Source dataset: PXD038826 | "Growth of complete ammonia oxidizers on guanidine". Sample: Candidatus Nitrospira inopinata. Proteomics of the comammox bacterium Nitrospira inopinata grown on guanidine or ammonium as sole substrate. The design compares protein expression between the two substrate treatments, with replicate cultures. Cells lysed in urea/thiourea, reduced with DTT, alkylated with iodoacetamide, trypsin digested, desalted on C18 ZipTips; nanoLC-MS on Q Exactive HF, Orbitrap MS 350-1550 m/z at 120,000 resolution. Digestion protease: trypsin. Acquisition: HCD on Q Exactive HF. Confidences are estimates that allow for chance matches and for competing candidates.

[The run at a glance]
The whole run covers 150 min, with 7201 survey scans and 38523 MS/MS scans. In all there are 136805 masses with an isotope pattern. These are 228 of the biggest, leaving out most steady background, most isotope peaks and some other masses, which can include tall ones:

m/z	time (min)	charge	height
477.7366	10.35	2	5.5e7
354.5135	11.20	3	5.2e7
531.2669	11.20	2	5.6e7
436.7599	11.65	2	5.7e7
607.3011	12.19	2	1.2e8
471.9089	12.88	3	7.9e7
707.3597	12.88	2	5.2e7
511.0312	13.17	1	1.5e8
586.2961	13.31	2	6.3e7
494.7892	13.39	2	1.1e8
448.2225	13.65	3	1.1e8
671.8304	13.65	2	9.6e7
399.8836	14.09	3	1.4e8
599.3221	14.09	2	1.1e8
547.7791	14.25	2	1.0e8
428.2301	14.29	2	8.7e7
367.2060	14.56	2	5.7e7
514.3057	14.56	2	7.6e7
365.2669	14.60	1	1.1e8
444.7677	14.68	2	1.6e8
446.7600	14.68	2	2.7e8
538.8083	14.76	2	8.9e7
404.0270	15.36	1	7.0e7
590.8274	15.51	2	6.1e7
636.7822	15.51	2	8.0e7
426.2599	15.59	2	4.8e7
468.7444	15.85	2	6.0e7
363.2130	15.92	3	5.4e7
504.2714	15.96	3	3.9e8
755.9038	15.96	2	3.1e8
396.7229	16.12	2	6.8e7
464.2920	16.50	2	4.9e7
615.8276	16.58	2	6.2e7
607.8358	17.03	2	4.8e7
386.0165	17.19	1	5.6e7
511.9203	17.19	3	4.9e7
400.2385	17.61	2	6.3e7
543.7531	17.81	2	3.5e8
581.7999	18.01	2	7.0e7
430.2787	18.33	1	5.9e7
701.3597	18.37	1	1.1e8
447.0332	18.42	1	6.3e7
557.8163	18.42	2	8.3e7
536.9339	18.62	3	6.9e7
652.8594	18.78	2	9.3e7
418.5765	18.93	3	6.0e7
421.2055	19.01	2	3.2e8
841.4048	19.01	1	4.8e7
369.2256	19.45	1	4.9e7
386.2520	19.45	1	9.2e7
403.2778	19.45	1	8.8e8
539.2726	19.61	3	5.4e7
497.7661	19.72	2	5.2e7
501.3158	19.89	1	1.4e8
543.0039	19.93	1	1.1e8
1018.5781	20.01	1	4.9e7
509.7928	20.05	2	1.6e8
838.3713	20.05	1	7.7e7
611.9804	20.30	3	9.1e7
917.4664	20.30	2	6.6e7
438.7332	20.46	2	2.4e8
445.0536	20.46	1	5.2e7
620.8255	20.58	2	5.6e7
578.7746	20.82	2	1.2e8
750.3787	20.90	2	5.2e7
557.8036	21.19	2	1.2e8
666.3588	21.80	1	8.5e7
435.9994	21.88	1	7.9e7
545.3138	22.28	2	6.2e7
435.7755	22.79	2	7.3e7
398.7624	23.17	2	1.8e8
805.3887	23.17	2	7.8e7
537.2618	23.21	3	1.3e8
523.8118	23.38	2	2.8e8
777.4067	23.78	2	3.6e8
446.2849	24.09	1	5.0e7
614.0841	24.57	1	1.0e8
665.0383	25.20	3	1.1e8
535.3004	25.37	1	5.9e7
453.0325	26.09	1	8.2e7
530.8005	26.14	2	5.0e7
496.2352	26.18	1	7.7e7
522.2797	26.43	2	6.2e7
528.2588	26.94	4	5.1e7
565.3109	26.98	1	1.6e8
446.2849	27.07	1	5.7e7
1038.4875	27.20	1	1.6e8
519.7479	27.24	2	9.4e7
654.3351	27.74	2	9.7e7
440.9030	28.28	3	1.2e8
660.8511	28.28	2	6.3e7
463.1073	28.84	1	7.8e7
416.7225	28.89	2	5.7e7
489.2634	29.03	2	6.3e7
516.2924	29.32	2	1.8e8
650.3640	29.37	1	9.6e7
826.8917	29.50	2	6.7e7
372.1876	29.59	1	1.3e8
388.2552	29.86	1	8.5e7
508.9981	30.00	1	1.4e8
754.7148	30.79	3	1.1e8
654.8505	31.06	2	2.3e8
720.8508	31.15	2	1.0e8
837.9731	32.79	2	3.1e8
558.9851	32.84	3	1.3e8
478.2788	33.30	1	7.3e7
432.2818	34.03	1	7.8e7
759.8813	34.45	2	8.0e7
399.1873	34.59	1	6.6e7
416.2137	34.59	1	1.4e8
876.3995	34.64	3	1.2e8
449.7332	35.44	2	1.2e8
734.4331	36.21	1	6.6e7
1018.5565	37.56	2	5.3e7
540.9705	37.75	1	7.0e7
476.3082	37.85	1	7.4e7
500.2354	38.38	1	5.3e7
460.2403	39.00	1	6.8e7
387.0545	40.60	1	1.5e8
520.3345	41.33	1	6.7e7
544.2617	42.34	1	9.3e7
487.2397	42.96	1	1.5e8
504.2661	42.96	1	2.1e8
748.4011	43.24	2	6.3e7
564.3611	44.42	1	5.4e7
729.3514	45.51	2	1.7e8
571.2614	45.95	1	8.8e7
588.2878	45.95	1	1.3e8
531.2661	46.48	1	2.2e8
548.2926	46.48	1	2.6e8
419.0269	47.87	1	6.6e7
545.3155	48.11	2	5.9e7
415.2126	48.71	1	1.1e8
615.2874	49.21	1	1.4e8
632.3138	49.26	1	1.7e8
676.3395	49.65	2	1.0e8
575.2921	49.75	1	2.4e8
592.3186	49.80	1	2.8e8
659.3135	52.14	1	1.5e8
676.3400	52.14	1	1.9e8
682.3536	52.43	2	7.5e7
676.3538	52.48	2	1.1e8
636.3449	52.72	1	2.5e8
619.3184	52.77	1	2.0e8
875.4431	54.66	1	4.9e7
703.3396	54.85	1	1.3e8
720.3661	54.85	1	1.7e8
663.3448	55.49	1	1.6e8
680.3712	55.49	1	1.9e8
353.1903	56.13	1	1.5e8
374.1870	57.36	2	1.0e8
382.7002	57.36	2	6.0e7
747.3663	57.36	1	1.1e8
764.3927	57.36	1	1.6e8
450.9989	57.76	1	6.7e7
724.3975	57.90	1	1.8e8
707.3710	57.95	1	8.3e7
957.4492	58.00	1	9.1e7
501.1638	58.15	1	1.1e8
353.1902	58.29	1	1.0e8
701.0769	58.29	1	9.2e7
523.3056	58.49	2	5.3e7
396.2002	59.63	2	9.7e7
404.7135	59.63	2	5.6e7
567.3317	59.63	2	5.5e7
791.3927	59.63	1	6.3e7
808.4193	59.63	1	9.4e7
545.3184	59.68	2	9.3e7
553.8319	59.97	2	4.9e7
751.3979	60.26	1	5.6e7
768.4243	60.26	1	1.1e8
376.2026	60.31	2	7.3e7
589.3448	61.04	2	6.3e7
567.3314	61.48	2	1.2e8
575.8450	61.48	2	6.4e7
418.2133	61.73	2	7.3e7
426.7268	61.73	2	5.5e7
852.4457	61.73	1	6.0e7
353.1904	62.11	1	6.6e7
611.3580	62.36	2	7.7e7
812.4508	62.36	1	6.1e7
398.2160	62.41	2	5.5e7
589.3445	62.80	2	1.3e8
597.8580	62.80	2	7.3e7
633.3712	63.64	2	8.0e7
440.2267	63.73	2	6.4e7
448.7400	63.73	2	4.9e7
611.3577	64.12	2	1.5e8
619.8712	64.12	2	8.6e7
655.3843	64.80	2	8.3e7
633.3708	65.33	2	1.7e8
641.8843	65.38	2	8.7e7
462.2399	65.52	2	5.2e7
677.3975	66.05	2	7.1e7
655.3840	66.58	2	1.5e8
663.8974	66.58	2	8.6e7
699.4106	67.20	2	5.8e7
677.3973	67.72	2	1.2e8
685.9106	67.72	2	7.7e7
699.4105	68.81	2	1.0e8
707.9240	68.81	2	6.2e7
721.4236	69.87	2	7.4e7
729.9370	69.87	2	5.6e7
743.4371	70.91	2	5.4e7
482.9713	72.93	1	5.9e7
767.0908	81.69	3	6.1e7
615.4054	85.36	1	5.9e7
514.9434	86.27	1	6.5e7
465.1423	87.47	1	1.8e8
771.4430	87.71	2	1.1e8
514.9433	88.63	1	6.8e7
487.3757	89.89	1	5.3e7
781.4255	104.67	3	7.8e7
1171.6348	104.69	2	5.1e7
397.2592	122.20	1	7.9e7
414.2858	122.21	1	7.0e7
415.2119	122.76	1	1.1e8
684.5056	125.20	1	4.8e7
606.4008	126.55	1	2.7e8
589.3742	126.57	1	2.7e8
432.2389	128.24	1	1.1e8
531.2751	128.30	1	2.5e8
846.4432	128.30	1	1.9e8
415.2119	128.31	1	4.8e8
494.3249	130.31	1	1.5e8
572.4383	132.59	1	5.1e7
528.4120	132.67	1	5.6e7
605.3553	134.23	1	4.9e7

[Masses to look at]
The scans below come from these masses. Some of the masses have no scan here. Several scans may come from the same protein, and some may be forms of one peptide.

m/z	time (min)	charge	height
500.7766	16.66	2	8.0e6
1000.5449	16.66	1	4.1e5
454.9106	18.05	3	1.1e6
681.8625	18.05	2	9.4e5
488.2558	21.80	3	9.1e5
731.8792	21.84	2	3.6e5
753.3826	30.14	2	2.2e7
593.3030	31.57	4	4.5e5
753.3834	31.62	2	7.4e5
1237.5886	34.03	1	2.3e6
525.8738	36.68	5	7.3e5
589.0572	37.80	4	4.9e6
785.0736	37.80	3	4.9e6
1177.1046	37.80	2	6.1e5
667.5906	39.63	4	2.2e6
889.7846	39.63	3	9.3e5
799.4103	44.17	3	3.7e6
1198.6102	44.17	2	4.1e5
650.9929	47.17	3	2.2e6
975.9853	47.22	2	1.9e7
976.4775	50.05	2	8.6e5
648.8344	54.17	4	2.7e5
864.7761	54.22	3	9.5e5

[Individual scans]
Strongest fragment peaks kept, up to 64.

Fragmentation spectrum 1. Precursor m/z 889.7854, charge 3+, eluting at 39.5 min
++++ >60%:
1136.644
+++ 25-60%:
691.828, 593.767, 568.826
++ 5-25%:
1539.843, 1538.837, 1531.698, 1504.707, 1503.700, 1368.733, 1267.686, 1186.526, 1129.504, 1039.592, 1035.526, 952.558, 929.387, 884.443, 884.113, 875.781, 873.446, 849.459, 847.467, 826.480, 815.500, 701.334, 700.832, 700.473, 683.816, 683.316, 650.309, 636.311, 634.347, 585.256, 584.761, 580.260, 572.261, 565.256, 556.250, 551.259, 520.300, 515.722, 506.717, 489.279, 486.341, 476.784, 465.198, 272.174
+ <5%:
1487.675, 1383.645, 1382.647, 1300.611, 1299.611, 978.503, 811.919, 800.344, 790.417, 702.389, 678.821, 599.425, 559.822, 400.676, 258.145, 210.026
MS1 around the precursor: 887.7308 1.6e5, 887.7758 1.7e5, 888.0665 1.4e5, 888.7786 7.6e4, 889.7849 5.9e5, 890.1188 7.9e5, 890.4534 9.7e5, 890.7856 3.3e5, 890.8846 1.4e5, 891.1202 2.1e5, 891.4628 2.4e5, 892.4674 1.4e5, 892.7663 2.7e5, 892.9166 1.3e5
Assigned peaks: internal-TVG at 258.145; b(6)++ at 400.676; b(7)++ at 465.198; y(8)++ at 476.784; y(4) at 486.341; b(8)-H2O++ at 506.717; b(8)++ at 515.722; y(9)++ at 520.300; b(9)-H2O++ at 556.250; y(10)-H2O++ at 559.822; b(9)++ at 565.256; y(10)++ at 568.826; b(4) at 580.260; b(10)-H2O++ at 584.761; b(10)-NH3++ at 585.256; b(10)++ at 593.767; y(5) at 599.425; y(11)++ at 634.347; b(11)++ at 650.309; b(12)-H2O++ at 691.828; y(6) at 700.473; b(12)++ at 700.832; b(12)++ 13C at 701.334; b(6) at 800.344; y(7) at 815.500; parent-NH3+++ at 884.113; parent-NH3+++ 13C at 884.443; b(7) at 929.387; y(8) at 952.558; y(9) at 1039.592; b(9) at 1129.504; y(10) at 1136.644; b(10) at 1186.526; y(11) at 1267.686; b(11) at 1299.611; b(11) 13C at 1300.611; y(12) at 1368.733; b(12)-H2O at 1382.647; b(12)-H2O 13C at 1383.645; a(13) at 1503.700; a(13) 13C at 1504.707; b(13) at 1531.698; y(14) at 1538.837; y(14) 13C at 1539.843
Best match: (carb)-DRQHGYETVGITMPSHDTIIVVR
Reliability: probable, 85%
Source protein: EfeO-type cupredoxin-like domain-containing protein (NITINOP_0638, A0A0S4KQI3, Candidatus Nitrospira)

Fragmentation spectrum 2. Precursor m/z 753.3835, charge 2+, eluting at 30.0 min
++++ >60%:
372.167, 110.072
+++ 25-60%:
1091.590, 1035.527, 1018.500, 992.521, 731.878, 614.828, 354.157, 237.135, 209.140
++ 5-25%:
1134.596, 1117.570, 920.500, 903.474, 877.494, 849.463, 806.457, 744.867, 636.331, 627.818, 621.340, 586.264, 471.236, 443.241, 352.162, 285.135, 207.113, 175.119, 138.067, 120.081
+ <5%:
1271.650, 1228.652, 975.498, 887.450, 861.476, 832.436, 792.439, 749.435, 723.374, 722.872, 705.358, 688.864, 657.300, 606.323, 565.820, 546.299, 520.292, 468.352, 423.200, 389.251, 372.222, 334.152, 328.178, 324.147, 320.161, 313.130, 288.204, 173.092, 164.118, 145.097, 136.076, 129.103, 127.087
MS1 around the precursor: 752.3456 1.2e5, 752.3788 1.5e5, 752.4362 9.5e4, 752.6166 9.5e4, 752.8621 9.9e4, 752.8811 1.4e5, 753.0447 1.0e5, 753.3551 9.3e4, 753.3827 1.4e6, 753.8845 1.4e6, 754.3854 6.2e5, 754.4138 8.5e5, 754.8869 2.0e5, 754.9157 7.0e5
Assigned peaks: imm. H at 110.072; imm. F at 120.081; y(1) at 175.119; a(2) at 207.113; internal-HV-CO at 209.140; internal-HV at 237.135; internal-FH at 285.135; y(2) at 288.204; internal-HVD at 352.162; b(3)-H2O at 354.157; b(3) at 372.167; y(3)-NH3 at 372.222; y(3) at 389.251; internal-HVDA at 423.200; a(4) at 443.241; b(4) at 471.236; y(4) at 520.292; b(5) at 586.264; y(5) at 621.340; y(11)-NH3++ at 627.818; y(11)++ at 636.331; b(6) at 657.300; parent-NH3++ at 744.867; y(6) at 792.439; y(7)-NH3 at 832.436; y(7) at 849.463; y(8)-NH3 at 903.474; y(8) at 920.500; y(9)-NH3 at 1018.500; y(9) at 1035.527; y(10)-NH3 at 1117.570; y(10) at 1134.596; y(11) at 1271.650
Best match: SFHVDAGK(carb)TMTLR
Reliability: favoured, 80%
Source protein: EfeO-type cupredoxin-like domain-containing protein (NITINOP_0638, A0A0S4KQI3, Candidatus Nitrospira), if the peptide is right

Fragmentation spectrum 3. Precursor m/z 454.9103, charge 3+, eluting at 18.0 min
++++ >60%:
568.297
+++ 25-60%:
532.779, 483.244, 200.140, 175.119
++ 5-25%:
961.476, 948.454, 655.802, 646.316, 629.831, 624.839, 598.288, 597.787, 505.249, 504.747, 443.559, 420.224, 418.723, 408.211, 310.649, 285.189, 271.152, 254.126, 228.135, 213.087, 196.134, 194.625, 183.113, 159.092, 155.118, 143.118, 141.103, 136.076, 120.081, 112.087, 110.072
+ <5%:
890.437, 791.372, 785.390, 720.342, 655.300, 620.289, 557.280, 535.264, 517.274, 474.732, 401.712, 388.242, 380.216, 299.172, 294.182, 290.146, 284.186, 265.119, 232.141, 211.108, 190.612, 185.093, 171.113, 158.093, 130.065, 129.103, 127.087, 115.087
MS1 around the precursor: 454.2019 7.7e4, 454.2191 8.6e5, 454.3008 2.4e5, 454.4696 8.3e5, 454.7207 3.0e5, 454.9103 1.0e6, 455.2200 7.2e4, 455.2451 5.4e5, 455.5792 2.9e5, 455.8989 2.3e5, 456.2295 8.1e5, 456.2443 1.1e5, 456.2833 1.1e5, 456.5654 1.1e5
Assigned peaks: imm. R-NH3 at 112.087; imm. Y at 136.076; internal-AV-CO at 143.118; y(1)-NH3 at 158.093; internal-AV at 171.113; y(1) at 175.119; a(2) at 200.140; b(2)-NH3 at 211.108; b(2) at 228.135; y(2) at 290.146; b(3) at 299.172; y(6)++ at 401.712; y(7)-NH3++ at 474.732; y(7)++ at 483.244; y(4) at 517.274; y(8)++ at 532.779; y(9)++ at 568.297; y(10)++ at 624.839; y(5) at 646.316; y(6)-NH3 at 785.390; y(7)-NH3 at 948.454
Best match: NLAVYREQVDR
Reliability: secure, 99%
Source protein: Putative Manganese transport system, periplasmic binding component (NITINOP_1190, A0A0S4KQ90, Candidatus Nitrospira)

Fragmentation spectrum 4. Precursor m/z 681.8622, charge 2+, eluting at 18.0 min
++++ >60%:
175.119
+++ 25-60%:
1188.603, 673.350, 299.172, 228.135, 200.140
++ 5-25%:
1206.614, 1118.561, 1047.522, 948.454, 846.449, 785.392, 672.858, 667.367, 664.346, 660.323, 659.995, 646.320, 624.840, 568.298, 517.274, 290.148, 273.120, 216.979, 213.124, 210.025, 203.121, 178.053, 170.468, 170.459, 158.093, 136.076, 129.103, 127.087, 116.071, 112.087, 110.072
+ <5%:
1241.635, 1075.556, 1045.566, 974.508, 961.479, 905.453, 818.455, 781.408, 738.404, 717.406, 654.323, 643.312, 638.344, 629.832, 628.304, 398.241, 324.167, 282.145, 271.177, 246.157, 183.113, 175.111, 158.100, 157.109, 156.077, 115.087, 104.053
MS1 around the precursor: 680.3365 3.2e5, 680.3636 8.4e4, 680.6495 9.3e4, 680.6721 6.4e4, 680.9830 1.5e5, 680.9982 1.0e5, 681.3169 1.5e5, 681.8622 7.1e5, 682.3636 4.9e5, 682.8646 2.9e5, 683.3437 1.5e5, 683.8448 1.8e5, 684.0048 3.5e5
Same neutral mass as scan 3, in a different charge state and at about the same time. The peaks in common include that scan's b(2), b(3), y(1), y(2), y(4), y(5), y(9)++ and y(10)++.
Assigned peaks: imm. R-NH3 at 112.087; imm. Y at 136.076; y(1)-H2O at 157.109; y(1)-NH3 at 158.093; y(1) at 175.119; a(2) at 200.140; b(2) at 228.135; a(3) at 271.177; y(2)-NH3 at 273.120; b(3)-NH3 at 282.145; y(2) at 290.148; b(3) at 299.172; b(4) at 398.241; y(4) at 517.274; y(9)++ at 568.298; y(10)++ at 624.840; y(5)-H2O at 628.304; y(5) at 646.320; parent-H2O++ at 672.858; parent-NH3++ at 673.350; b(6) at 717.406; y(6)-NH3 at 785.392; a(7) at 818.455; b(7) at 846.449; y(7)-NH3 at 948.454; b(8) at 974.508; y(8)-NH3 at 1047.522; y(9)-NH3 at 1118.561; b(10) at 1188.603
Best match: NLAVYREQVDR
Reliability: secure, 99%
Source protein: Putative Manganese transport system, periplasmic binding component (NITINOP_1190, A0A0S4KQ90, Candidatus Nitrospira)

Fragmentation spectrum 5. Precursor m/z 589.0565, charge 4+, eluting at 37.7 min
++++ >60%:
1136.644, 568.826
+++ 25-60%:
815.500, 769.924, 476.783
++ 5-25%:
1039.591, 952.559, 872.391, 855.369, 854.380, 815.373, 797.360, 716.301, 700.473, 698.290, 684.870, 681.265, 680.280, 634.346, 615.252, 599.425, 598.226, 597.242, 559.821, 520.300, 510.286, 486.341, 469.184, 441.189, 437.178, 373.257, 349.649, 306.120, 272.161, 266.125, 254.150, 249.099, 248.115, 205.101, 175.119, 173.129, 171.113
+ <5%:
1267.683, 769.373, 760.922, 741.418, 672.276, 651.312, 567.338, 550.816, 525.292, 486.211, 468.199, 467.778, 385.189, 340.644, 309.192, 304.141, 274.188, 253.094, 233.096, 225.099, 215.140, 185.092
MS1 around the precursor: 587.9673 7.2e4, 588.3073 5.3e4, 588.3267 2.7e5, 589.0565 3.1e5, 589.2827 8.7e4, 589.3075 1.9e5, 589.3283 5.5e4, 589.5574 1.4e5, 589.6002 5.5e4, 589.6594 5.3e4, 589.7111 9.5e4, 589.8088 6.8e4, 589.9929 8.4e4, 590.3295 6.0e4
Against scan 1, the neutral mass is about 314.14 Da lighter. Recurring here: scan 1's y(8), y(8)++, y(9), y(9)++, y(10), y(10)++, y(11) and y(11)++. Shifted by that mass: that scan's b(4) to 266.125 (b(2) here), b(6) to 486.211 (b(4) here), b(7) to 615.252 (b(5) here), b(9) to 815.373 (b(7) here), b(10) to 872.391 (b(8) here).
Assigned peaks: internal-GI at 171.113; y(1) at 175.119; internal-PS at 185.092; internal-TM-CO at 205.101; internal-IT at 215.140; internal-SH at 225.099; internal-TM at 233.096; b(2)-H2O at 248.115; b(2)-NH3 at 249.099; internal-HD at 253.094; internal-GIT-H2O at 254.150; b(2) at 266.125; internal-GIT at 272.161; y(2) at 274.188; b(3)-NH3 at 306.120; b(6)-H2O++ at 349.649; y(3) at 373.257; internal-PSHD at 437.178; y(8)-H2O++ at 467.778; b(4)-H2O at 468.199; b(4)-NH3 at 469.184; y(8)++ at 476.783; b(4) at 486.211; y(4) at 486.341; y(9)++ at 520.300; y(10)-H2O++ at 559.821; y(10)++ at 568.826; b(5)-H2O at 597.242; b(5)-NH3 at 598.226; y(5) at 599.425; b(5) at 615.252; y(11)++ at 634.346; internal-PSHDTI at 651.312; y(12)++ at 684.870; b(6)-H2O at 698.290; y(6) at 700.473; b(6) at 716.301; y(13)++ at 741.418; y(14)-H2O++ at 760.922; y(14)++ at 769.924; b(7)-H2O at 797.360; b(7) at 815.373; y(7) at 815.500; b(8)-H2O at 854.380; b(8)-NH3 at 855.369; b(8) at 872.391; y(8) at 952.559; y(9) at 1039.591; y(10) at 1136.644; y(11) at 1267.683
Best match: QHGYETVGITMPSHDTIIVVR
Reliability: secure, 99%
Source protein: EfeO-type cupredoxin-like domain-containing protein (NITINOP_0638, A0A0S4KQI3, Candidatus Nitrospira)

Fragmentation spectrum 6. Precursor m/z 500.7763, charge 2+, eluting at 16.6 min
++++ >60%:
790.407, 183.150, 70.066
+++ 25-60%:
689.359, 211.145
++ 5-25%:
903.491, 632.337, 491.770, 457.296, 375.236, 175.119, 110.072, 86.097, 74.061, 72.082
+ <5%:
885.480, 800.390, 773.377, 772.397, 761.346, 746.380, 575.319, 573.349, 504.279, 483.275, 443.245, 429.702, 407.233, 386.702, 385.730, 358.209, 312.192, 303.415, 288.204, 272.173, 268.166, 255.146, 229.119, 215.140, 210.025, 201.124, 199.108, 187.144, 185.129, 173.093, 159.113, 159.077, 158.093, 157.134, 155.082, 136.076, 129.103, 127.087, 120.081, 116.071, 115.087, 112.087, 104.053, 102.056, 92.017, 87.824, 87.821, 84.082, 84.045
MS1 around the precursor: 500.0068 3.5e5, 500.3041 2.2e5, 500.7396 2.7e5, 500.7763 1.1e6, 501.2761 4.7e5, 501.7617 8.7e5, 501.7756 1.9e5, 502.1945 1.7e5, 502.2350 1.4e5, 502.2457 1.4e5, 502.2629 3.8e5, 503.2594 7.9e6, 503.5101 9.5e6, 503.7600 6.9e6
Assigned peaks: imm. P at 70.066; imm. T at 74.061; imm. E-H2O at 84.045; imm. L/I at 86.097; imm. E at 102.056; imm. R-NH3 at 112.087; y(1)-NH3 at 158.093; internal-TG at 159.077; y(1) at 175.119; a(2) at 183.150; internal-LT-CO at 187.144; internal-SI at 201.124; b(2) at 211.145; internal-LT at 215.140; y(2) at 288.204; b(3) at 312.192; y(3)-NH3 at 358.209; y(3) at 375.236; y(8)-H2O++ at 386.702; y(9)-H2O++ at 443.245; parent-H2O++ at 491.770; y(4) at 504.279; y(5) at 575.319; y(6) at 632.337; y(7) at 689.359; y(8)-H2O at 772.397; y(8)-NH3 at 773.377; y(8) at 790.407; y(9)-H2O at 885.480; y(9) at 903.491
Best match: PLTGGAESIR
Reliability: secure, 99%
Source protein: EfeO-type cupredoxin-like domain-containing protein (NITINOP_0638, A0A0S4KQI3, Candidatus Nitrospira)

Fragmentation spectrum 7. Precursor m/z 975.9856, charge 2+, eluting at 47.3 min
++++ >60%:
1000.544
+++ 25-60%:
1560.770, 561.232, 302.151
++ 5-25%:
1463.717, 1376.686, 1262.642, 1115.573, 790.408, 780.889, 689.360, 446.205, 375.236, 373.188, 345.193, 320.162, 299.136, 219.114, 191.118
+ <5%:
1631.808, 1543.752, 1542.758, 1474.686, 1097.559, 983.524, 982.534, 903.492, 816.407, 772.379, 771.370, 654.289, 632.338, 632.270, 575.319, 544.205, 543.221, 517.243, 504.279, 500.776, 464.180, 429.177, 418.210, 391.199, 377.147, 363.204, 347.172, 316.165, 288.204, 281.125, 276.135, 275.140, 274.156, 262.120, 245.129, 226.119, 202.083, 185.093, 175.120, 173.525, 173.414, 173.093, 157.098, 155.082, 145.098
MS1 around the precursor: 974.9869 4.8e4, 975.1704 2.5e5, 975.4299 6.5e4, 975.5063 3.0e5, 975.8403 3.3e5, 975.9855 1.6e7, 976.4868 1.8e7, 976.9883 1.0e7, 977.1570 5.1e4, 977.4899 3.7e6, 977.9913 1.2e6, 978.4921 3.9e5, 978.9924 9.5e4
Compared with scan 6, the neutral mass is about 950.42 Da heavier. Recurring here: scan 6's y(2), y(3), y(4), y(5), y(6), y(7), y(8) and y(9).
Assigned peaks: internal-AT-CO at 145.098; internal-AT-H2O at 155.082; internal-PS-CO at 157.098; internal-AT at 173.093; y(1) at 175.120; internal-PS at 185.093; a(2) at 191.118; internal-SN at 202.083; b(2) at 219.114; internal-NF at 262.120; internal-PSN-H2O at 281.125; y(2) at 288.204; internal-PSN at 299.136; b(3)-H2O at 302.151; b(3) at 320.162; a(4) at 363.204; b(4)-H2O at 373.188; y(3) at 375.236; internal-NFD at 377.147; b(4) at 391.199; internal-PSNF at 446.205; internal-SNFD at 464.180; y(10)++ at 500.776; y(4) at 504.279; internal-PSNFD at 561.232; y(5) at 575.319; y(6) at 632.338; y(7) at 689.360; y(15)-NH3++ at 772.379; y(15)++ at 780.889; y(8) at 790.408; y(16)++ at 816.407; y(9) at 903.492; y(10)-H2O at 982.534; y(10)-NH3 at 983.524; y(10) at 1000.544; y(11)-H2O at 1097.559; y(11) at 1115.573; y(12) at 1262.642; y(13) at 1376.686; y(14) at 1463.717; y(15)-H2O at 1542.758; y(15)-NH3 at 1543.752; y(15) at 1560.770; y(16) at 1631.808
Best match: FATAPSNFDPLTGGAESIR
Reliability: secure, 99%
Source protein: EfeO-type cupredoxin-like domain-containing protein (NITINOP_0638, A0A0S4KQI3, Candidatus Nitrospira)

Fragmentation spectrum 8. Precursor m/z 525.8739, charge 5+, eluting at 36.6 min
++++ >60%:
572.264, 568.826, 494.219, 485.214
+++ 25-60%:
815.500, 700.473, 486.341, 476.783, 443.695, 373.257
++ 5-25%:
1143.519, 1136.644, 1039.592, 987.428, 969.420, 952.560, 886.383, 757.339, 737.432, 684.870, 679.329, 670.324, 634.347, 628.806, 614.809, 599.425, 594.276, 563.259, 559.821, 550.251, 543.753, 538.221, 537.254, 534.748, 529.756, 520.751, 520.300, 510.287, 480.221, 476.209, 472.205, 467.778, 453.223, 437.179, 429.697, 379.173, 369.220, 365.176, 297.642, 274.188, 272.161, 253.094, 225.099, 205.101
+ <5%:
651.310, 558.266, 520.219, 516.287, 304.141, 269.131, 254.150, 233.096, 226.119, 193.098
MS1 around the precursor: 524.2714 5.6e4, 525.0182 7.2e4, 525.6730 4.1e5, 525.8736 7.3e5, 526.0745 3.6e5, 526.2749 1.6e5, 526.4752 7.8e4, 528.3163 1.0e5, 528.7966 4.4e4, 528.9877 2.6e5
Assigned peaks: internal-TM-CO at 205.101; internal-SH at 225.099; internal-TM at 233.096; internal-HD at 253.094; internal-GIT-H2O at 254.150; b(4)++ at 269.131; internal-GIT at 272.161; y(2) at 274.188; b(5)++ at 297.642; y(3) at 373.257; b(6)++ at 379.173; internal-PSHD at 437.179; b(7)++ at 443.695; b(12)+++ at 453.223; y(8)-H2O++ at 467.778; y(8)++ at 476.783; b(8)-H2O++ at 485.214; y(4) at 486.341; b(8)++ at 494.219; y(9)++ at 520.300; b(9)-H2O++ at 534.748; b(4) at 537.254; b(9)++ at 543.753; b(15)+++ at 558.266; y(10)-H2O++ at 559.821; b(10)-H2O++ at 563.259; y(10)++ at 568.826; b(10)++ at 572.264; b(5) at 594.276; y(5) at 599.425; b(11)++ at 628.806; y(11)++ at 634.347; internal-PSHDTI at 651.310; b(12)-H2O++ at 670.324; b(12)++ at 679.329; y(12)++ at 684.870; y(6) at 700.473; b(6) at 757.339; y(7) at 815.500; b(7) at 886.383; y(8) at 952.560; b(8)-H2O at 969.420; b(8) at 987.428; y(9) at 1039.592; y(10) at 1136.644; b(10) at 1143.519
Best match: DRQHGYETVGITMPSHDTIIVVR as its M+1 isotope
Reliability: secure, 99%
Source protein: EfeO-type cupredoxin-like domain-containing protein (NITINOP_0638, A0A0S4KQI3, Candidatus Nitrospira)

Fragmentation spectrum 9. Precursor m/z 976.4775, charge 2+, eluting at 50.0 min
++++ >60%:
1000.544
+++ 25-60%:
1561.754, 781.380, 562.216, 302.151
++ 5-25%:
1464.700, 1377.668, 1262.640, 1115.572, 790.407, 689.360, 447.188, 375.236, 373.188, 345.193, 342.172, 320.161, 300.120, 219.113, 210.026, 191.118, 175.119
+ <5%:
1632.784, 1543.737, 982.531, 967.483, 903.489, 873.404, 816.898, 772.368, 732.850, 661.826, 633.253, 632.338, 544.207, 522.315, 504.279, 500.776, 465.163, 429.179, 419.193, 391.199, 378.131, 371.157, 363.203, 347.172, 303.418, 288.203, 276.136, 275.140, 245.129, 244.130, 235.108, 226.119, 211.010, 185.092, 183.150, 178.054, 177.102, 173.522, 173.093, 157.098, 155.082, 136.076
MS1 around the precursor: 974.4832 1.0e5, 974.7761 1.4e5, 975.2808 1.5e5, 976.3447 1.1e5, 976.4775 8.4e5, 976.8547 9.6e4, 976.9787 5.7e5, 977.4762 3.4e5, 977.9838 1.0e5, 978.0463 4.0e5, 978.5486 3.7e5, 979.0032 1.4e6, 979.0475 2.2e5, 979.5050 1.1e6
Against scan 7, the neutral mass is about 0.98 Da heavier. The peaks in common include scan 7's y(6), y(7), y(8), y(9), y(10), y(10)++, y(11) and y(12). Shifted by that mass, divided by the ion's charge: scan 7's y(13) to 1377.668, y(14) to 1464.700, y(15) to 1561.754, y(15)++ to 781.380, y(16) to 1632.784.
Assigned peaks: internal-AT-H2O at 155.082; internal-PS-CO at 157.098; internal-AT at 173.093; y(1) at 175.119; internal-PS at 185.092; a(2) at 191.118; b(2) at 219.113; internal-ATA-H2O at 226.119; internal-ATA at 244.130; y(2) at 288.203; internal-PSN(deam) at 300.120; b(3)-H2O at 302.151; b(3) at 320.161; a(4) at 363.203; internal-APSN(deam) at 371.157; b(4)-H2O at 373.188; y(3) at 375.236; internal-N(deam)FD at 378.131; b(4) at 391.199; internal-PSN(deam)F at 447.188; internal-SN(deam)FD at 465.163; y(10)++ at 500.776; y(4) at 504.279; internal-PSN(deam)FD at 562.216; y(6) at 632.338; y(7) at 689.360; y(14)++ at 732.850; y(15)-H2O++ at 772.368; y(15)++ at 781.380; y(8) at 790.407; y(16)++ at 816.898; y(9) at 903.489; y(10)-H2O at 982.531; y(10) at 1000.544; y(11) at 1115.572; y(12) at 1262.640; y(13) at 1377.668; y(14) at 1464.700; y(15)-H2O at 1543.737; y(15) at 1561.754; y(16) at 1632.784
Best match: FATAPSN(deam)FDPLTGGAESIR
Reliability: secure, 99%
Source protein: EfeO-type cupredoxin-like domain-containing protein (NITINOP_0638, A0A0S4KQI3, Candidatus Nitrospira)

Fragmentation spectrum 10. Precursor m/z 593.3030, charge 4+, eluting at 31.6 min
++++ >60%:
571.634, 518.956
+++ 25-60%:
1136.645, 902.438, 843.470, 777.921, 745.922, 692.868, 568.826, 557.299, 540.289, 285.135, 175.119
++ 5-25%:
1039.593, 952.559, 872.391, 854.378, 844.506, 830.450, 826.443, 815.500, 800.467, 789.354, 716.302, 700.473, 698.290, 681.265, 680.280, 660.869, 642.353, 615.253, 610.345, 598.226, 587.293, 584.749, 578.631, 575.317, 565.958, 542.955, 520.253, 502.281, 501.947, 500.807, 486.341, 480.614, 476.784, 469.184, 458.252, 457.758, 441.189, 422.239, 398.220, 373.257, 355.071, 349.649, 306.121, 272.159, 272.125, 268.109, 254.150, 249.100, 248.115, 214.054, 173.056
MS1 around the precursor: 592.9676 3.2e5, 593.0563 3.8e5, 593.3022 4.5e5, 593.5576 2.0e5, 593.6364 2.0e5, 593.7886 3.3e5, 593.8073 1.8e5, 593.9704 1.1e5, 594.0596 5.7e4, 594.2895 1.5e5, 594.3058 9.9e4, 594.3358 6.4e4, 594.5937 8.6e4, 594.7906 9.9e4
Assigned peaks: y(1) at 175.119; b(2)-H2O at 248.115; b(2)-NH3 at 249.100; internal-GIT-H2O at 254.150; internal-GIT at 272.159; b(3)-NH3 at 306.121; b(6)-H2O++ at 349.649; y(3) at 373.257; b(4)-NH3 at 469.184; y(8)++ at 476.784; y(4) at 486.341; y(10)++ at 568.826; b(5)-NH3 at 598.226; b(5) at 615.253; y(12)-CH4SO++ at 660.869; y(12)++ at 692.868; b(6)-H2O at 698.290; y(6) at 700.473; b(6) at 716.302; y(14)-CH4SO++ at 745.922; y(14)++ at 777.921; y(7) at 815.500; b(8)-H2O at 854.378; b(8) at 872.391; y(8) at 952.559; y(9) at 1039.593; y(10) at 1136.645
Best match: QHGYETVGITM(ox)PSHDTIIVVR as its M+1 isotope
Reliability: probable, 90%
Source protein: EfeO-type cupredoxin-like domain-containing protein (NITINOP_0638, A0A0S4KQI3, Candidatus Nitrospira)

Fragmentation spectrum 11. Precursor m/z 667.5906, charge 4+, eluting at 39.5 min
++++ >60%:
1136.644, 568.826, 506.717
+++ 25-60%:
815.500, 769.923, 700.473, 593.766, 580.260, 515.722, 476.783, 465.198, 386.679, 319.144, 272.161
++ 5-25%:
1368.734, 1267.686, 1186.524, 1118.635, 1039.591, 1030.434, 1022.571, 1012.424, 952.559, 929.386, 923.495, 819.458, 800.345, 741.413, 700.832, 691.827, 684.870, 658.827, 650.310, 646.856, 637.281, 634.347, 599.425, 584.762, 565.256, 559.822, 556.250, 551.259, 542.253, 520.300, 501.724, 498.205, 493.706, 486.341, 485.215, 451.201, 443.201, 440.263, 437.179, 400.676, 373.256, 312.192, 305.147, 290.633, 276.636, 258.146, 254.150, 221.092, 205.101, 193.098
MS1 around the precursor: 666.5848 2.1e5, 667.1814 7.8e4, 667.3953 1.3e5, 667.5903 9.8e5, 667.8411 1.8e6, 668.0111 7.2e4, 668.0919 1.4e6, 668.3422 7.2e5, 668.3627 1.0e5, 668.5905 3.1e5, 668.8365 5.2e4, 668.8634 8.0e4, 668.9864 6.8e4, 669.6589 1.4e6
The same neutral mass as scan 1, at another charge and at about the same time. Recurring here: that scan's y(8)++, y(9), y(9)++, y(10), y(10)++, y(11), y(11)++ and y(12).
Assigned peaks: internal-GY-CO at 193.098; internal-GY at 221.092; internal-GIT-H2O at 254.150; internal-TVG at 258.146; internal-GIT at 272.161; b(4)++ at 290.633; b(5)++ at 319.144; y(3) at 373.256; b(6)++ at 400.676; internal-PSHD at 437.179; b(3) at 443.201; b(7)++ at 465.198; y(8)++ at 476.783; y(4) at 486.341; b(8)-H2O++ at 506.717; b(8)++ at 515.722; y(9)++ at 520.300; b(9)-H2O++ at 556.250; y(10)-H2O++ at 559.822; b(9)++ at 565.256; y(10)++ at 568.826; b(4) at 580.260; b(10)-H2O++ at 584.762; b(10)++ at 593.766; y(5) at 599.425; y(11)++ at 634.347; b(5) at 637.281; b(11)++ at 650.310; y(12)++ at 684.870; b(12)-H2O++ at 691.827; y(6) at 700.473; b(12)++ at 700.832; y(13)++ at 741.413; y(14)++ at 769.923; b(6) at 800.345; y(7) at 815.500; y(15)++ at 819.458; b(7) at 929.386; y(8) at 952.559; b(8)-H2O at 1012.424; y(9)-NH3 at 1022.571; b(8) at 1030.434; y(9) at 1039.591; y(10)-H2O at 1118.635; y(10) at 1136.644; b(10) at 1186.524; y(11) at 1267.686; y(12) at 1368.734
Best match: (carb)-DRQHGYETVGITMPSHDTIIVVR
Reliability: probable, 85%
Source protein: EfeO-type cupredoxin-like domain-containing protein (NITINOP_0638, A0A0S4KQI3, Candidatus Nitrospira)

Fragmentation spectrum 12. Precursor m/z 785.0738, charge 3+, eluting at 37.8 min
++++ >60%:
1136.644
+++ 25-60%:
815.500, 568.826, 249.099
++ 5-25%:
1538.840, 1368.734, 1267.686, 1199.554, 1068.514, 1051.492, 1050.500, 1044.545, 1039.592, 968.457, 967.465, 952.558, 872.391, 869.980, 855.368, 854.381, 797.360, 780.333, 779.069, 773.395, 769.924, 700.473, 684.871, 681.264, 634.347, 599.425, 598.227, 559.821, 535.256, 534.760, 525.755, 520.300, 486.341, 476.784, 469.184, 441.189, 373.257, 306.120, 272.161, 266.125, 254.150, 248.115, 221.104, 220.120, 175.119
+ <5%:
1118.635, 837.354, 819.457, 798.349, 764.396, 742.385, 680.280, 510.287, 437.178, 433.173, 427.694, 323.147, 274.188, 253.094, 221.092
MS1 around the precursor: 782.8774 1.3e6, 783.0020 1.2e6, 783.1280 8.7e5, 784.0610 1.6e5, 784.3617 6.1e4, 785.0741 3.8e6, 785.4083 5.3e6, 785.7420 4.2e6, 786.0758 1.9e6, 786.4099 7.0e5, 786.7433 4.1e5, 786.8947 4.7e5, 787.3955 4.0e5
The same neutral mass as scan 5, at another charge and at about the same time. The peaks in common include that scan's y(9), y(9)++, y(10), y(10)++, y(11), y(11)++, y(12)++ and y(14)++.
Assigned peaks: y(1) at 175.119; internal-GY at 221.092; b(2)-H2O at 248.115; b(2)-NH3 at 249.099; internal-HD at 253.094; internal-GIT-H2O at 254.150; b(2) at 266.125; internal-GIT at 272.161; y(2) at 274.188; b(3)-NH3 at 306.120; b(3) at 323.147; y(3) at 373.257; b(8)-H2O++ at 427.694; internal-PSHD at 437.178; b(4)-NH3 at 469.184; y(8)++ at 476.784; y(4) at 486.341; y(9)++ at 520.300; b(10)-H2O++ at 534.760; b(10)-NH3++ at 535.256; y(10)-H2O++ at 559.821; y(10)++ at 568.826; b(5)-NH3 at 598.227; y(5) at 599.425; y(11)++ at 634.347; y(12)++ at 684.871; y(6) at 700.473; y(20)+++ at 742.385; y(14)++ at 769.924; parent-H2O+++ at 779.069; b(7)-H2O at 797.360; b(7)-NH3 at 798.349; y(7) at 815.500; y(15)++ at 819.457; b(8)-H2O at 854.381; b(8)-NH3 at 855.368; y(16)++ at 869.980; b(8) at 872.391; y(8) at 952.558; b(9)-H2O at 967.465; b(9)-NH3 at 968.457; y(9) at 1039.592; y(19)++ at 1044.545; b(10)-H2O at 1068.514; y(10)-H2O at 1118.635; y(10) at 1136.644; b(11)-H2O at 1199.554; y(11) at 1267.686; y(12) at 1368.734; y(14) at 1538.840
Best match: QHGYETVGITMPSHDTIIVVR
Reliability: secure, 99%
Source protein: EfeO-type cupredoxin-like domain-containing protein (NITINOP_0638, A0A0S4KQI3, Candidatus Nitrospira)

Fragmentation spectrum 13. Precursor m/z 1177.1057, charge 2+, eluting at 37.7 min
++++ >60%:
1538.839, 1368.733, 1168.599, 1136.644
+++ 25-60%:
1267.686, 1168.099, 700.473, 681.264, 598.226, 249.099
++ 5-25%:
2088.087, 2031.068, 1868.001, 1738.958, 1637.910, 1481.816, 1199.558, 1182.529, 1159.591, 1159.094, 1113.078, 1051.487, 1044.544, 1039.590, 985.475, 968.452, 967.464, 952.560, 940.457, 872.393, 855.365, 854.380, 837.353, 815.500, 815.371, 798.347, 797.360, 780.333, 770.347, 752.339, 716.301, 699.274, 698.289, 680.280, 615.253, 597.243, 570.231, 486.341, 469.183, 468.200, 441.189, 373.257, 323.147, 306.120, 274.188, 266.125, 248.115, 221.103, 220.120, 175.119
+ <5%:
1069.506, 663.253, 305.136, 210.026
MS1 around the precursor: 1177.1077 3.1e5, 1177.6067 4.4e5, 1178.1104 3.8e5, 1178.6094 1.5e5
The same neutral mass as scan 5, in a different charge state and at about the same time. Recurring here: scan 5's y(3), y(4), y(6), y(7), y(8), y(9), y(10) and y(11).
Assigned peaks: y(1) at 175.119; b(2)-H2O at 248.115; b(2)-NH3 at 249.099; b(2) at 266.125; y(2) at 274.188; b(3)-H2O at 305.136; b(3)-NH3 at 306.120; b(3) at 323.147; y(3) at 373.257; b(4)-H2O at 468.200; b(4)-NH3 at 469.183; y(4) at 486.341; b(5)-H2O at 597.243; b(5)-NH3 at 598.226; b(5) at 615.253; b(6)-H2O at 698.289; b(6)-NH3 at 699.274; y(6) at 700.473; b(6) at 716.301; b(7)-H2O at 797.360; b(7)-NH3 at 798.347; b(7) at 815.371; y(7) at 815.500; b(8)-H2O at 854.380; b(8)-NH3 at 855.365; b(8) at 872.393; y(8) at 952.560; b(9)-H2O at 967.464; b(9)-NH3 at 968.452; b(9) at 985.475; y(9) at 1039.590; y(19)++ at 1044.544; b(10)-NH3 at 1069.506; y(20)++ at 1113.078; y(10) at 1136.644; parent-H2O++ at 1168.099; parent-NH3++ at 1168.599; b(11)-H2O at 1199.558; y(11) at 1267.686; y(12) at 1368.733; y(13) at 1481.816; y(14) at 1538.839; y(15) at 1637.910; y(16) at 1738.958; y(17) at 1868.001; y(18) at 2031.068; y(19) at 2088.087
Best match: QHGYETVGITMPSHDTIIVVR
Reliability: secure, 99%
Source protein: EfeO-type cupredoxin-like domain-containing protein (NITINOP_0638, A0A0S4KQI3, Candidatus Nitrospira)

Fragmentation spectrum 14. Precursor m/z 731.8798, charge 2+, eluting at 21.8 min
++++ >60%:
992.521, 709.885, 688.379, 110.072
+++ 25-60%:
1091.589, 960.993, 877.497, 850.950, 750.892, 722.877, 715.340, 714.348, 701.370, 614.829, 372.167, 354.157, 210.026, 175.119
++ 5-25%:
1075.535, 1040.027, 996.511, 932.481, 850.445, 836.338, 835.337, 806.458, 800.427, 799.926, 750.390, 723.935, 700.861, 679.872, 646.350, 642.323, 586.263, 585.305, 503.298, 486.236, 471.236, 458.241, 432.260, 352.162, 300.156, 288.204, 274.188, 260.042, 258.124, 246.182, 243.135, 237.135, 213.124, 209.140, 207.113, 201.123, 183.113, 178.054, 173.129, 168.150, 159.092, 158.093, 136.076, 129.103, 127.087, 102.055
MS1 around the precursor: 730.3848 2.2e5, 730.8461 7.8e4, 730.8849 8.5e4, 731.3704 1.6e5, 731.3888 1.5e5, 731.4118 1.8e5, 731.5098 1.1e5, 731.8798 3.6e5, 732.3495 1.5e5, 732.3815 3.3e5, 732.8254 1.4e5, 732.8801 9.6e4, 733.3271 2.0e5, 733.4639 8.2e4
Assigned peaks: imm. H at 110.072; y(1)-NH3 at 158.093; y(1) at 175.119; a(2) at 207.113; y(2) at 288.204; internal-HVD at 352.162; b(3)-H2O at 354.157; b(3) at 372.167; b(4) at 471.236; b(5) at 586.263; y(11)++ at 614.829; parent-H2O++ at 722.877; y(7) at 806.458; y(8) at 877.497; y(9) at 992.521; y(10) at 1091.589
Best match: SFHVDAGKTMTLR
Reliability: secure, 99%
Source protein: EfeO-type cupredoxin-like domain-containing protein (NITINOP_0638, A0A0S4KQI3, Candidatus Nitrospira)

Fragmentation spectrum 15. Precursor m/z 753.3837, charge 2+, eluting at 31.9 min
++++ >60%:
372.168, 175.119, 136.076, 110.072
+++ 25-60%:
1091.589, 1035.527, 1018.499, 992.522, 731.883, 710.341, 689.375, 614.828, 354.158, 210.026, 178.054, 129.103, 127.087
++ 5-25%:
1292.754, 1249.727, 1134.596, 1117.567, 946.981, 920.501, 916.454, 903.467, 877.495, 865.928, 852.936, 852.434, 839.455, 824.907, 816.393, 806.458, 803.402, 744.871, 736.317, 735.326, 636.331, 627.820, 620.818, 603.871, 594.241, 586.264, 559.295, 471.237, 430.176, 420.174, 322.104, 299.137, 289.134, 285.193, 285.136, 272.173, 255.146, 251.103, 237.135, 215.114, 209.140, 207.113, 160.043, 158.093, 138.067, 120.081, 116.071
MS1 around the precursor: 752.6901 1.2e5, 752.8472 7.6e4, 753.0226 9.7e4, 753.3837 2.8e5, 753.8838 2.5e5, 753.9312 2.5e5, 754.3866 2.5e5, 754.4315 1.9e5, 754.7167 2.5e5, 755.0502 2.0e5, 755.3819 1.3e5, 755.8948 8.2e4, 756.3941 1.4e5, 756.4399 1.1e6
Assigned peaks: no ion series assigned
Best match: none found

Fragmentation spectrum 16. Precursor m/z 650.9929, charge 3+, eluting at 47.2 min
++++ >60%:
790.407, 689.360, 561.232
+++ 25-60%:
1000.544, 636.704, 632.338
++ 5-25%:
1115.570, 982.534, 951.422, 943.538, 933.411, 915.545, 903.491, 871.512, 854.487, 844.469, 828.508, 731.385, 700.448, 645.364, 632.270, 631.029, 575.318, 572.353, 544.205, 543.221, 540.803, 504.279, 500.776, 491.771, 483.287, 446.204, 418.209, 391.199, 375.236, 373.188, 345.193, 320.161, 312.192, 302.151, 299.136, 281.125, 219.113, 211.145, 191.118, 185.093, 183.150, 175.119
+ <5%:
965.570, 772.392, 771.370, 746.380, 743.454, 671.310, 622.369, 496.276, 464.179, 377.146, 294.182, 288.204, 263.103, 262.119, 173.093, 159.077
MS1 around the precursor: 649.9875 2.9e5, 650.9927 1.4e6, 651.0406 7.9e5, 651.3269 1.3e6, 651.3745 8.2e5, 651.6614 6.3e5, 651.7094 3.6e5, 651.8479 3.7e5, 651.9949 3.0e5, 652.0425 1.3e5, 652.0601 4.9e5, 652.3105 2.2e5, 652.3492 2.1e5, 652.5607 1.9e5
The same neutral mass as scan 7, in a different charge state and at about the same time. The peaks in common include scan 7's y(5), y(6), y(7), y(8), y(9), y(10), y(10)++ and y(11).
Assigned peaks: internal-TG at 159.077; internal-AT at 173.093; y(1) at 175.119; internal-PL-CO at 183.150; internal-PS at 185.093; a(2) at 191.118; internal-PL at 211.145; b(2) at 219.113; internal-NF at 262.119; internal-FD at 263.103; internal-PSN-H2O at 281.125; y(2) at 288.204; internal-PLT-H2O at 294.182; internal-PSN at 299.136; b(3)-H2O at 302.151; internal-PLT at 312.192; b(3) at 320.161; b(4)-H2O at 373.188; y(3) at 375.236; internal-NFD at 377.146; b(4) at 391.199; internal-PSNF at 446.204; internal-SNFD at 464.179; y(10)-H2O++ at 491.771; y(10)++ at 500.776; y(4) at 504.279; internal-PSNFD at 561.232; y(5) at 575.318; y(6) at 632.338; b(7)-H2O at 671.310; y(7) at 689.360; y(8)-H2O at 772.392; y(8) at 790.407; y(9) at 903.491; b(9)-H2O at 933.411; b(9) at 951.422; y(10)-H2O at 982.534; y(10) at 1000.544; y(11) at 1115.570
Best match: FATAPSNFDPLTGGAESIR
Reliability: secure, 99%
Source protein: EfeO-type cupredoxin-like domain-containing protein (NITINOP_0638, A0A0S4KQI3, Candidatus Nitrospira)

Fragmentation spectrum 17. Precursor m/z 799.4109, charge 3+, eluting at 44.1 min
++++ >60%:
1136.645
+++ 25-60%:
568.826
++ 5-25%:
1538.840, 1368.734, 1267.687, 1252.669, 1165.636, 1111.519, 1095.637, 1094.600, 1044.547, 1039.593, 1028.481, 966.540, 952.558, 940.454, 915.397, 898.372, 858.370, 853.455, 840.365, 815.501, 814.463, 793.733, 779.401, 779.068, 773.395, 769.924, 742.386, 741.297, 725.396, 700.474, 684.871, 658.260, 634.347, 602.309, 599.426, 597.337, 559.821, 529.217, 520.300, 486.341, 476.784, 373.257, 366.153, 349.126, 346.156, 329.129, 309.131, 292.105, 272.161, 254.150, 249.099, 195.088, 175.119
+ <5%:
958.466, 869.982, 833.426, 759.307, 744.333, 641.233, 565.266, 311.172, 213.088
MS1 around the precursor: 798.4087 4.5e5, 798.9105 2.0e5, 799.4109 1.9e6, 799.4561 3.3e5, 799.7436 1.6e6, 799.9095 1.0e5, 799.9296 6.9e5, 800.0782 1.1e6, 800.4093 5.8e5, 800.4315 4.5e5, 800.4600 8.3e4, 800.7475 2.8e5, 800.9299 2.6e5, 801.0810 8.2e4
Compared with scan 12, this peptide measures about 43.01 Da heavier. Recurring here: scan 12's y(11)++, y(12), y(12)++, y(14), y(14)++, y(16)++, y(19)++ and y(20)+++. Shifted by that mass: that scan's b(2) to 309.131, b(3) to 366.153, b(8) to 915.397.
Assigned peaks: y(1) at 175.119; internal-HG at 195.088; internal-GIT-H2O at 254.150; internal-GIT at 272.161; b(2)-NH3 at 292.105; b(2) at 309.131; b(3)-NH3 at 349.126; b(3) at 366.153; y(3) at 373.257; y(8)++ at 476.784; y(4) at 486.341; y(9)++ at 520.300; b(4) at 529.217; y(10)-H2O++ at 559.821; b(10)++ at 565.266; y(10)++ at 568.826; y(5) at 599.426; y(11)++ at 634.347; b(5)-NH3 at 641.233; b(5) at 658.260; y(12)++ at 684.871; y(6) at 700.474; b(6)-H2O at 741.297; y(20)+++ at 742.386; b(6) at 759.307; y(14)++ at 769.924; parent-NH3+++ at 793.733; y(7) at 815.501; b(7)-H2O at 840.365; b(7) at 858.370; y(16)++ at 869.982; b(8)-NH3 at 898.372; b(8) at 915.397; y(8) at 952.558; b(9) at 1028.481; y(9) at 1039.593; y(19)++ at 1044.547; b(10)-H2O at 1111.519; y(10) at 1136.645; y(11) at 1267.687; y(12) at 1368.734; y(14) at 1538.840
Best match: (carb)-QHGYETVGITMPSHDTIIVVR
Reliability: probable, 90%
Source protein: EfeO-type cupredoxin-like domain-containing protein (NITINOP_0638, A0A0S4KQI3, Candidatus Nitrospira)

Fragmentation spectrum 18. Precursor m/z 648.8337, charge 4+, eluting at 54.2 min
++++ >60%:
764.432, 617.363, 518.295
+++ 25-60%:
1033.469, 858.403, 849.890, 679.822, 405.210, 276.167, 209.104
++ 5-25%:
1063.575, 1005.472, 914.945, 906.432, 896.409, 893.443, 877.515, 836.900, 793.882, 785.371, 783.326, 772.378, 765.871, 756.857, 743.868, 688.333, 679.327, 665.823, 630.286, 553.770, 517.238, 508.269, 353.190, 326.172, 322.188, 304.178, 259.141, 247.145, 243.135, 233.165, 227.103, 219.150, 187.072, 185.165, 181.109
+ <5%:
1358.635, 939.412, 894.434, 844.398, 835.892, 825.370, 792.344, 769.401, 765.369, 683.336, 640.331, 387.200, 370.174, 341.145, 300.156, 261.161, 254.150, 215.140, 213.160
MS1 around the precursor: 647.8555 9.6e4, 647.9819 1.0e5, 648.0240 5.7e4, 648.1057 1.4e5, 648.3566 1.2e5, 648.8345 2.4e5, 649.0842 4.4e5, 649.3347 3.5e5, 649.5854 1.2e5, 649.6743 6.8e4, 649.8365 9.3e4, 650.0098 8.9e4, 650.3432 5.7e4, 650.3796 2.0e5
Assigned peaks: a(2) at 181.109; internal-VI-CO at 185.165; internal-GE at 187.072; b(2) at 209.104; internal-VI at 213.160; internal-EL-CO at 215.140; internal-FV-CO at 219.150; internal-PE at 227.103; internal-LF-CO at 233.165; internal-EL at 243.135; internal-FV at 247.145; y(2)-NH3 at 259.141; internal-LF at 261.161; y(2) at 276.167; internal-GEL at 300.156; b(3)-H2O at 304.178; b(3) at 322.188; internal-PEV at 326.172; y(3)-H2O at 387.200; y(3) at 405.210; b(4) at 508.269; b(8)++ at 517.238; y(4) at 518.295; y(5) at 617.363; b(10)++ at 630.286; b(11)++ at 679.822; internal-PEVK(carb)GE at 683.336; b(12)-NH3++ at 756.857; y(6) at 764.432; b(12)++ at 765.369; b(12)++ 13C at 765.871; b(6) at 783.326; b(13)-NH3++ at 785.371; b(13)++ at 793.882; b(14)-NH3++ at 849.890; b(14)++ at 858.403; y(7) at 877.515; b(7) at 896.409; b(15)-NH3++ at 906.432; b(15)++ at 914.945; a(8) at 1005.472; b(8) at 1033.469; y(9) at 1063.575; b(11) at 1358.635
Best match: HALWC(cam)DIHPEVK(carb)GELFVIETR
Reliability: probable, 90%
Source protein: EfeO-type cupredoxin-like domain-containing protein (NITINOP_0638, A0A0S4KQI3, Candidatus Nitrospira)

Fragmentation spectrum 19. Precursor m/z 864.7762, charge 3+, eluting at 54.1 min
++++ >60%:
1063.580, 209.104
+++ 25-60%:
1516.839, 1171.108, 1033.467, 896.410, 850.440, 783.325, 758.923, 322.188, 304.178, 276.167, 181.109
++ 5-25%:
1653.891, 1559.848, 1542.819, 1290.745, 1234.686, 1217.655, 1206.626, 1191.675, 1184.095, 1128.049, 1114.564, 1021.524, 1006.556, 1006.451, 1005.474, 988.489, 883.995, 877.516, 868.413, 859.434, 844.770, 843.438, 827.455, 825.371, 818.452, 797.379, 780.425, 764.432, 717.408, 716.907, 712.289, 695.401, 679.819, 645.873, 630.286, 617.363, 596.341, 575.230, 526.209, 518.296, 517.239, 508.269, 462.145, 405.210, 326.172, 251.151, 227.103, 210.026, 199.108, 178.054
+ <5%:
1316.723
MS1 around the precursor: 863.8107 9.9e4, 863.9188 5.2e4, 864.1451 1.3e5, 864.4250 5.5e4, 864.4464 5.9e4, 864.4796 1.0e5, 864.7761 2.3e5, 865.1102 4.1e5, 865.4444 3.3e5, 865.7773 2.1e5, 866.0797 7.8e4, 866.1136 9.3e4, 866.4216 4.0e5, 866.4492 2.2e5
Same neutral mass as scan 18, in a different charge state and at about the same time. The peaks in common include scan 18's b(11)++, y(2), y(3), y(4), y(5), y(6), y(7) and y(9).
Assigned peaks: a(2) at 181.109; internal-PE-CO at 199.108; b(2) at 209.104; internal-PE at 227.103; internal-IH at 251.151; y(2) at 276.167; b(3)-H2O at 304.178; b(3) at 322.188; internal-PEV at 326.172; y(3) at 405.210; internal-WC(cam)D at 462.145; b(4) at 508.269; b(8)++ at 517.239; y(4) at 518.296; internal-C(cam)DIH at 526.209; internal-LWC(cam)D at 575.230; y(5) at 617.363; b(10)++ at 630.286; b(11)++ at 679.819; y(6) at 764.432; y(13)++ at 780.425; b(6) at 783.325; a(7) at 868.413; y(7) at 877.516; b(7) at 896.410; b(16)++ at 988.489; a(8) at 1005.474; y(8) at 1006.556; b(8) at 1033.467; y(9) at 1063.580; y(19)-NH3++ at 1184.095; y(10)-NH3 at 1217.655; y(10) at 1234.686; y(11)-NH3 at 1316.723; y(13)-NH3 at 1542.819; y(13) at 1559.848
Best match: HALWC(cam)DIHPEVK(carb)GELFVIETR
Reliability: probable, 85%
Source protein: EfeO-type cupredoxin-like domain-containing protein (NITINOP_0638, A0A0S4KQI3, Candidatus Nitrospira)

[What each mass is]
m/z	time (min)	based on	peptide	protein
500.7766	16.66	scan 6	PLTGGAESIR	EfeO-type cupredoxin-like domain-containing protein (A0A0S4KQI3)
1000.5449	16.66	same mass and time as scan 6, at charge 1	PLTGGAESIR	EfeO-type cupredoxin-like domain-containing protein (A0A0S4KQI3)
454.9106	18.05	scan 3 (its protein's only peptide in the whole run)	NLAVYREQVDR	Putative Manganese transport system, periplasmic binding component (A0A0S4KQ90) (rests on one peptide)
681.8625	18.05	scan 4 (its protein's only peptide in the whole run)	NLAVYREQVDR	Putative Manganese transport system, periplasmic binding component (A0A0S4KQ90) (rests on one peptide)
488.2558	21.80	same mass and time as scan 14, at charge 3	SFHVDAGKTMTLR	EfeO-type cupredoxin-like domain-containing protein (A0A0S4KQI3)
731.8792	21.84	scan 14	SFHVDAGKTMTLR	EfeO-type cupredoxin-like domain-containing protein (A0A0S4KQI3)
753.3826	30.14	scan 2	SFHVDAGK(carb)TMTLR (uncertain)	EfeO-type cupredoxin-like domain-containing protein (A0A0S4KQI3), if the peptide is right
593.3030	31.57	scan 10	QHGYETVGITM(ox)PSHDTIIVVR as its M+1 isotope	EfeO-type cupredoxin-like domain-containing protein (A0A0S4KQI3)
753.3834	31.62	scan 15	unlabelled	-
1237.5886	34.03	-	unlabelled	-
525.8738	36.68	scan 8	DRQHGYETVGITMPSHDTIIVVR as its M+1 isotope	EfeO-type cupredoxin-like domain-containing protein (A0A0S4KQI3)
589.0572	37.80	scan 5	QHGYETVGITMPSHDTIIVVR	EfeO-type cupredoxin-like domain-containing protein (A0A0S4KQI3)
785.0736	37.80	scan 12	QHGYETVGITMPSHDTIIVVR	EfeO-type cupredoxin-like domain-containing protein (A0A0S4KQI3)
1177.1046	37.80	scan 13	QHGYETVGITMPSHDTIIVVR	EfeO-type cupredoxin-like domain-containing protein (A0A0S4KQI3)
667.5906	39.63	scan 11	(carb)-DRQHGYETVGITMPSHDTIIVVR	EfeO-type cupredoxin-like domain-containing protein (A0A0S4KQI3)
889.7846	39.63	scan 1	(carb)-DRQHGYETVGITMPSHDTIIVVR	EfeO-type cupredoxin-like domain-containing protein (A0A0S4KQI3)
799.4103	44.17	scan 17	(carb)-QHGYETVGITMPSHDTIIVVR	EfeO-type cupredoxin-like domain-containing protein (A0A0S4KQI3)
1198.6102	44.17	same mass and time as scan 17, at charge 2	(carb)-QHGYETVGITMPSHDTIIVVR	EfeO-type cupredoxin-like domain-containing protein (A0A0S4KQI3)
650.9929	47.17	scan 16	FATAPSNFDPLTGGAESIR	EfeO-type cupredoxin-like domain-containing protein (A0A0S4KQI3)
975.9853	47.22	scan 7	FATAPSNFDPLTGGAESIR	EfeO-type cupredoxin-like domain-containing protein (A0A0S4KQI3)
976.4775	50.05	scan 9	FATAPSN(deam)FDPLTGGAESIR	EfeO-type cupredoxin-like domain-containing protein (A0A0S4KQI3)
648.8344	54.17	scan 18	HALWC(cam)DIHPEVK(carb)GELFVIETR	EfeO-type cupredoxin-like domain-containing protein (A0A0S4KQI3)
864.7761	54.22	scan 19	HALWC(cam)DIHPEVK(carb)GELFVIETR	EfeO-type cupredoxin-like domain-containing protein (A0A0S4KQI3)

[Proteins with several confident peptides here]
- Scans 1, 5, 6, 7, 8, 9, 10, 11, 12, 13, 14, 16, 17, 18 and 19: 6 peptides of EfeO-type cupredoxin-like domain-containing protein (NITINOP_0638, A0A0S4KQI3, Candidatus Nitrospira). These scans cover residues 50-72 and 106-158 of its 164 residues. Scan 2 may belong here too.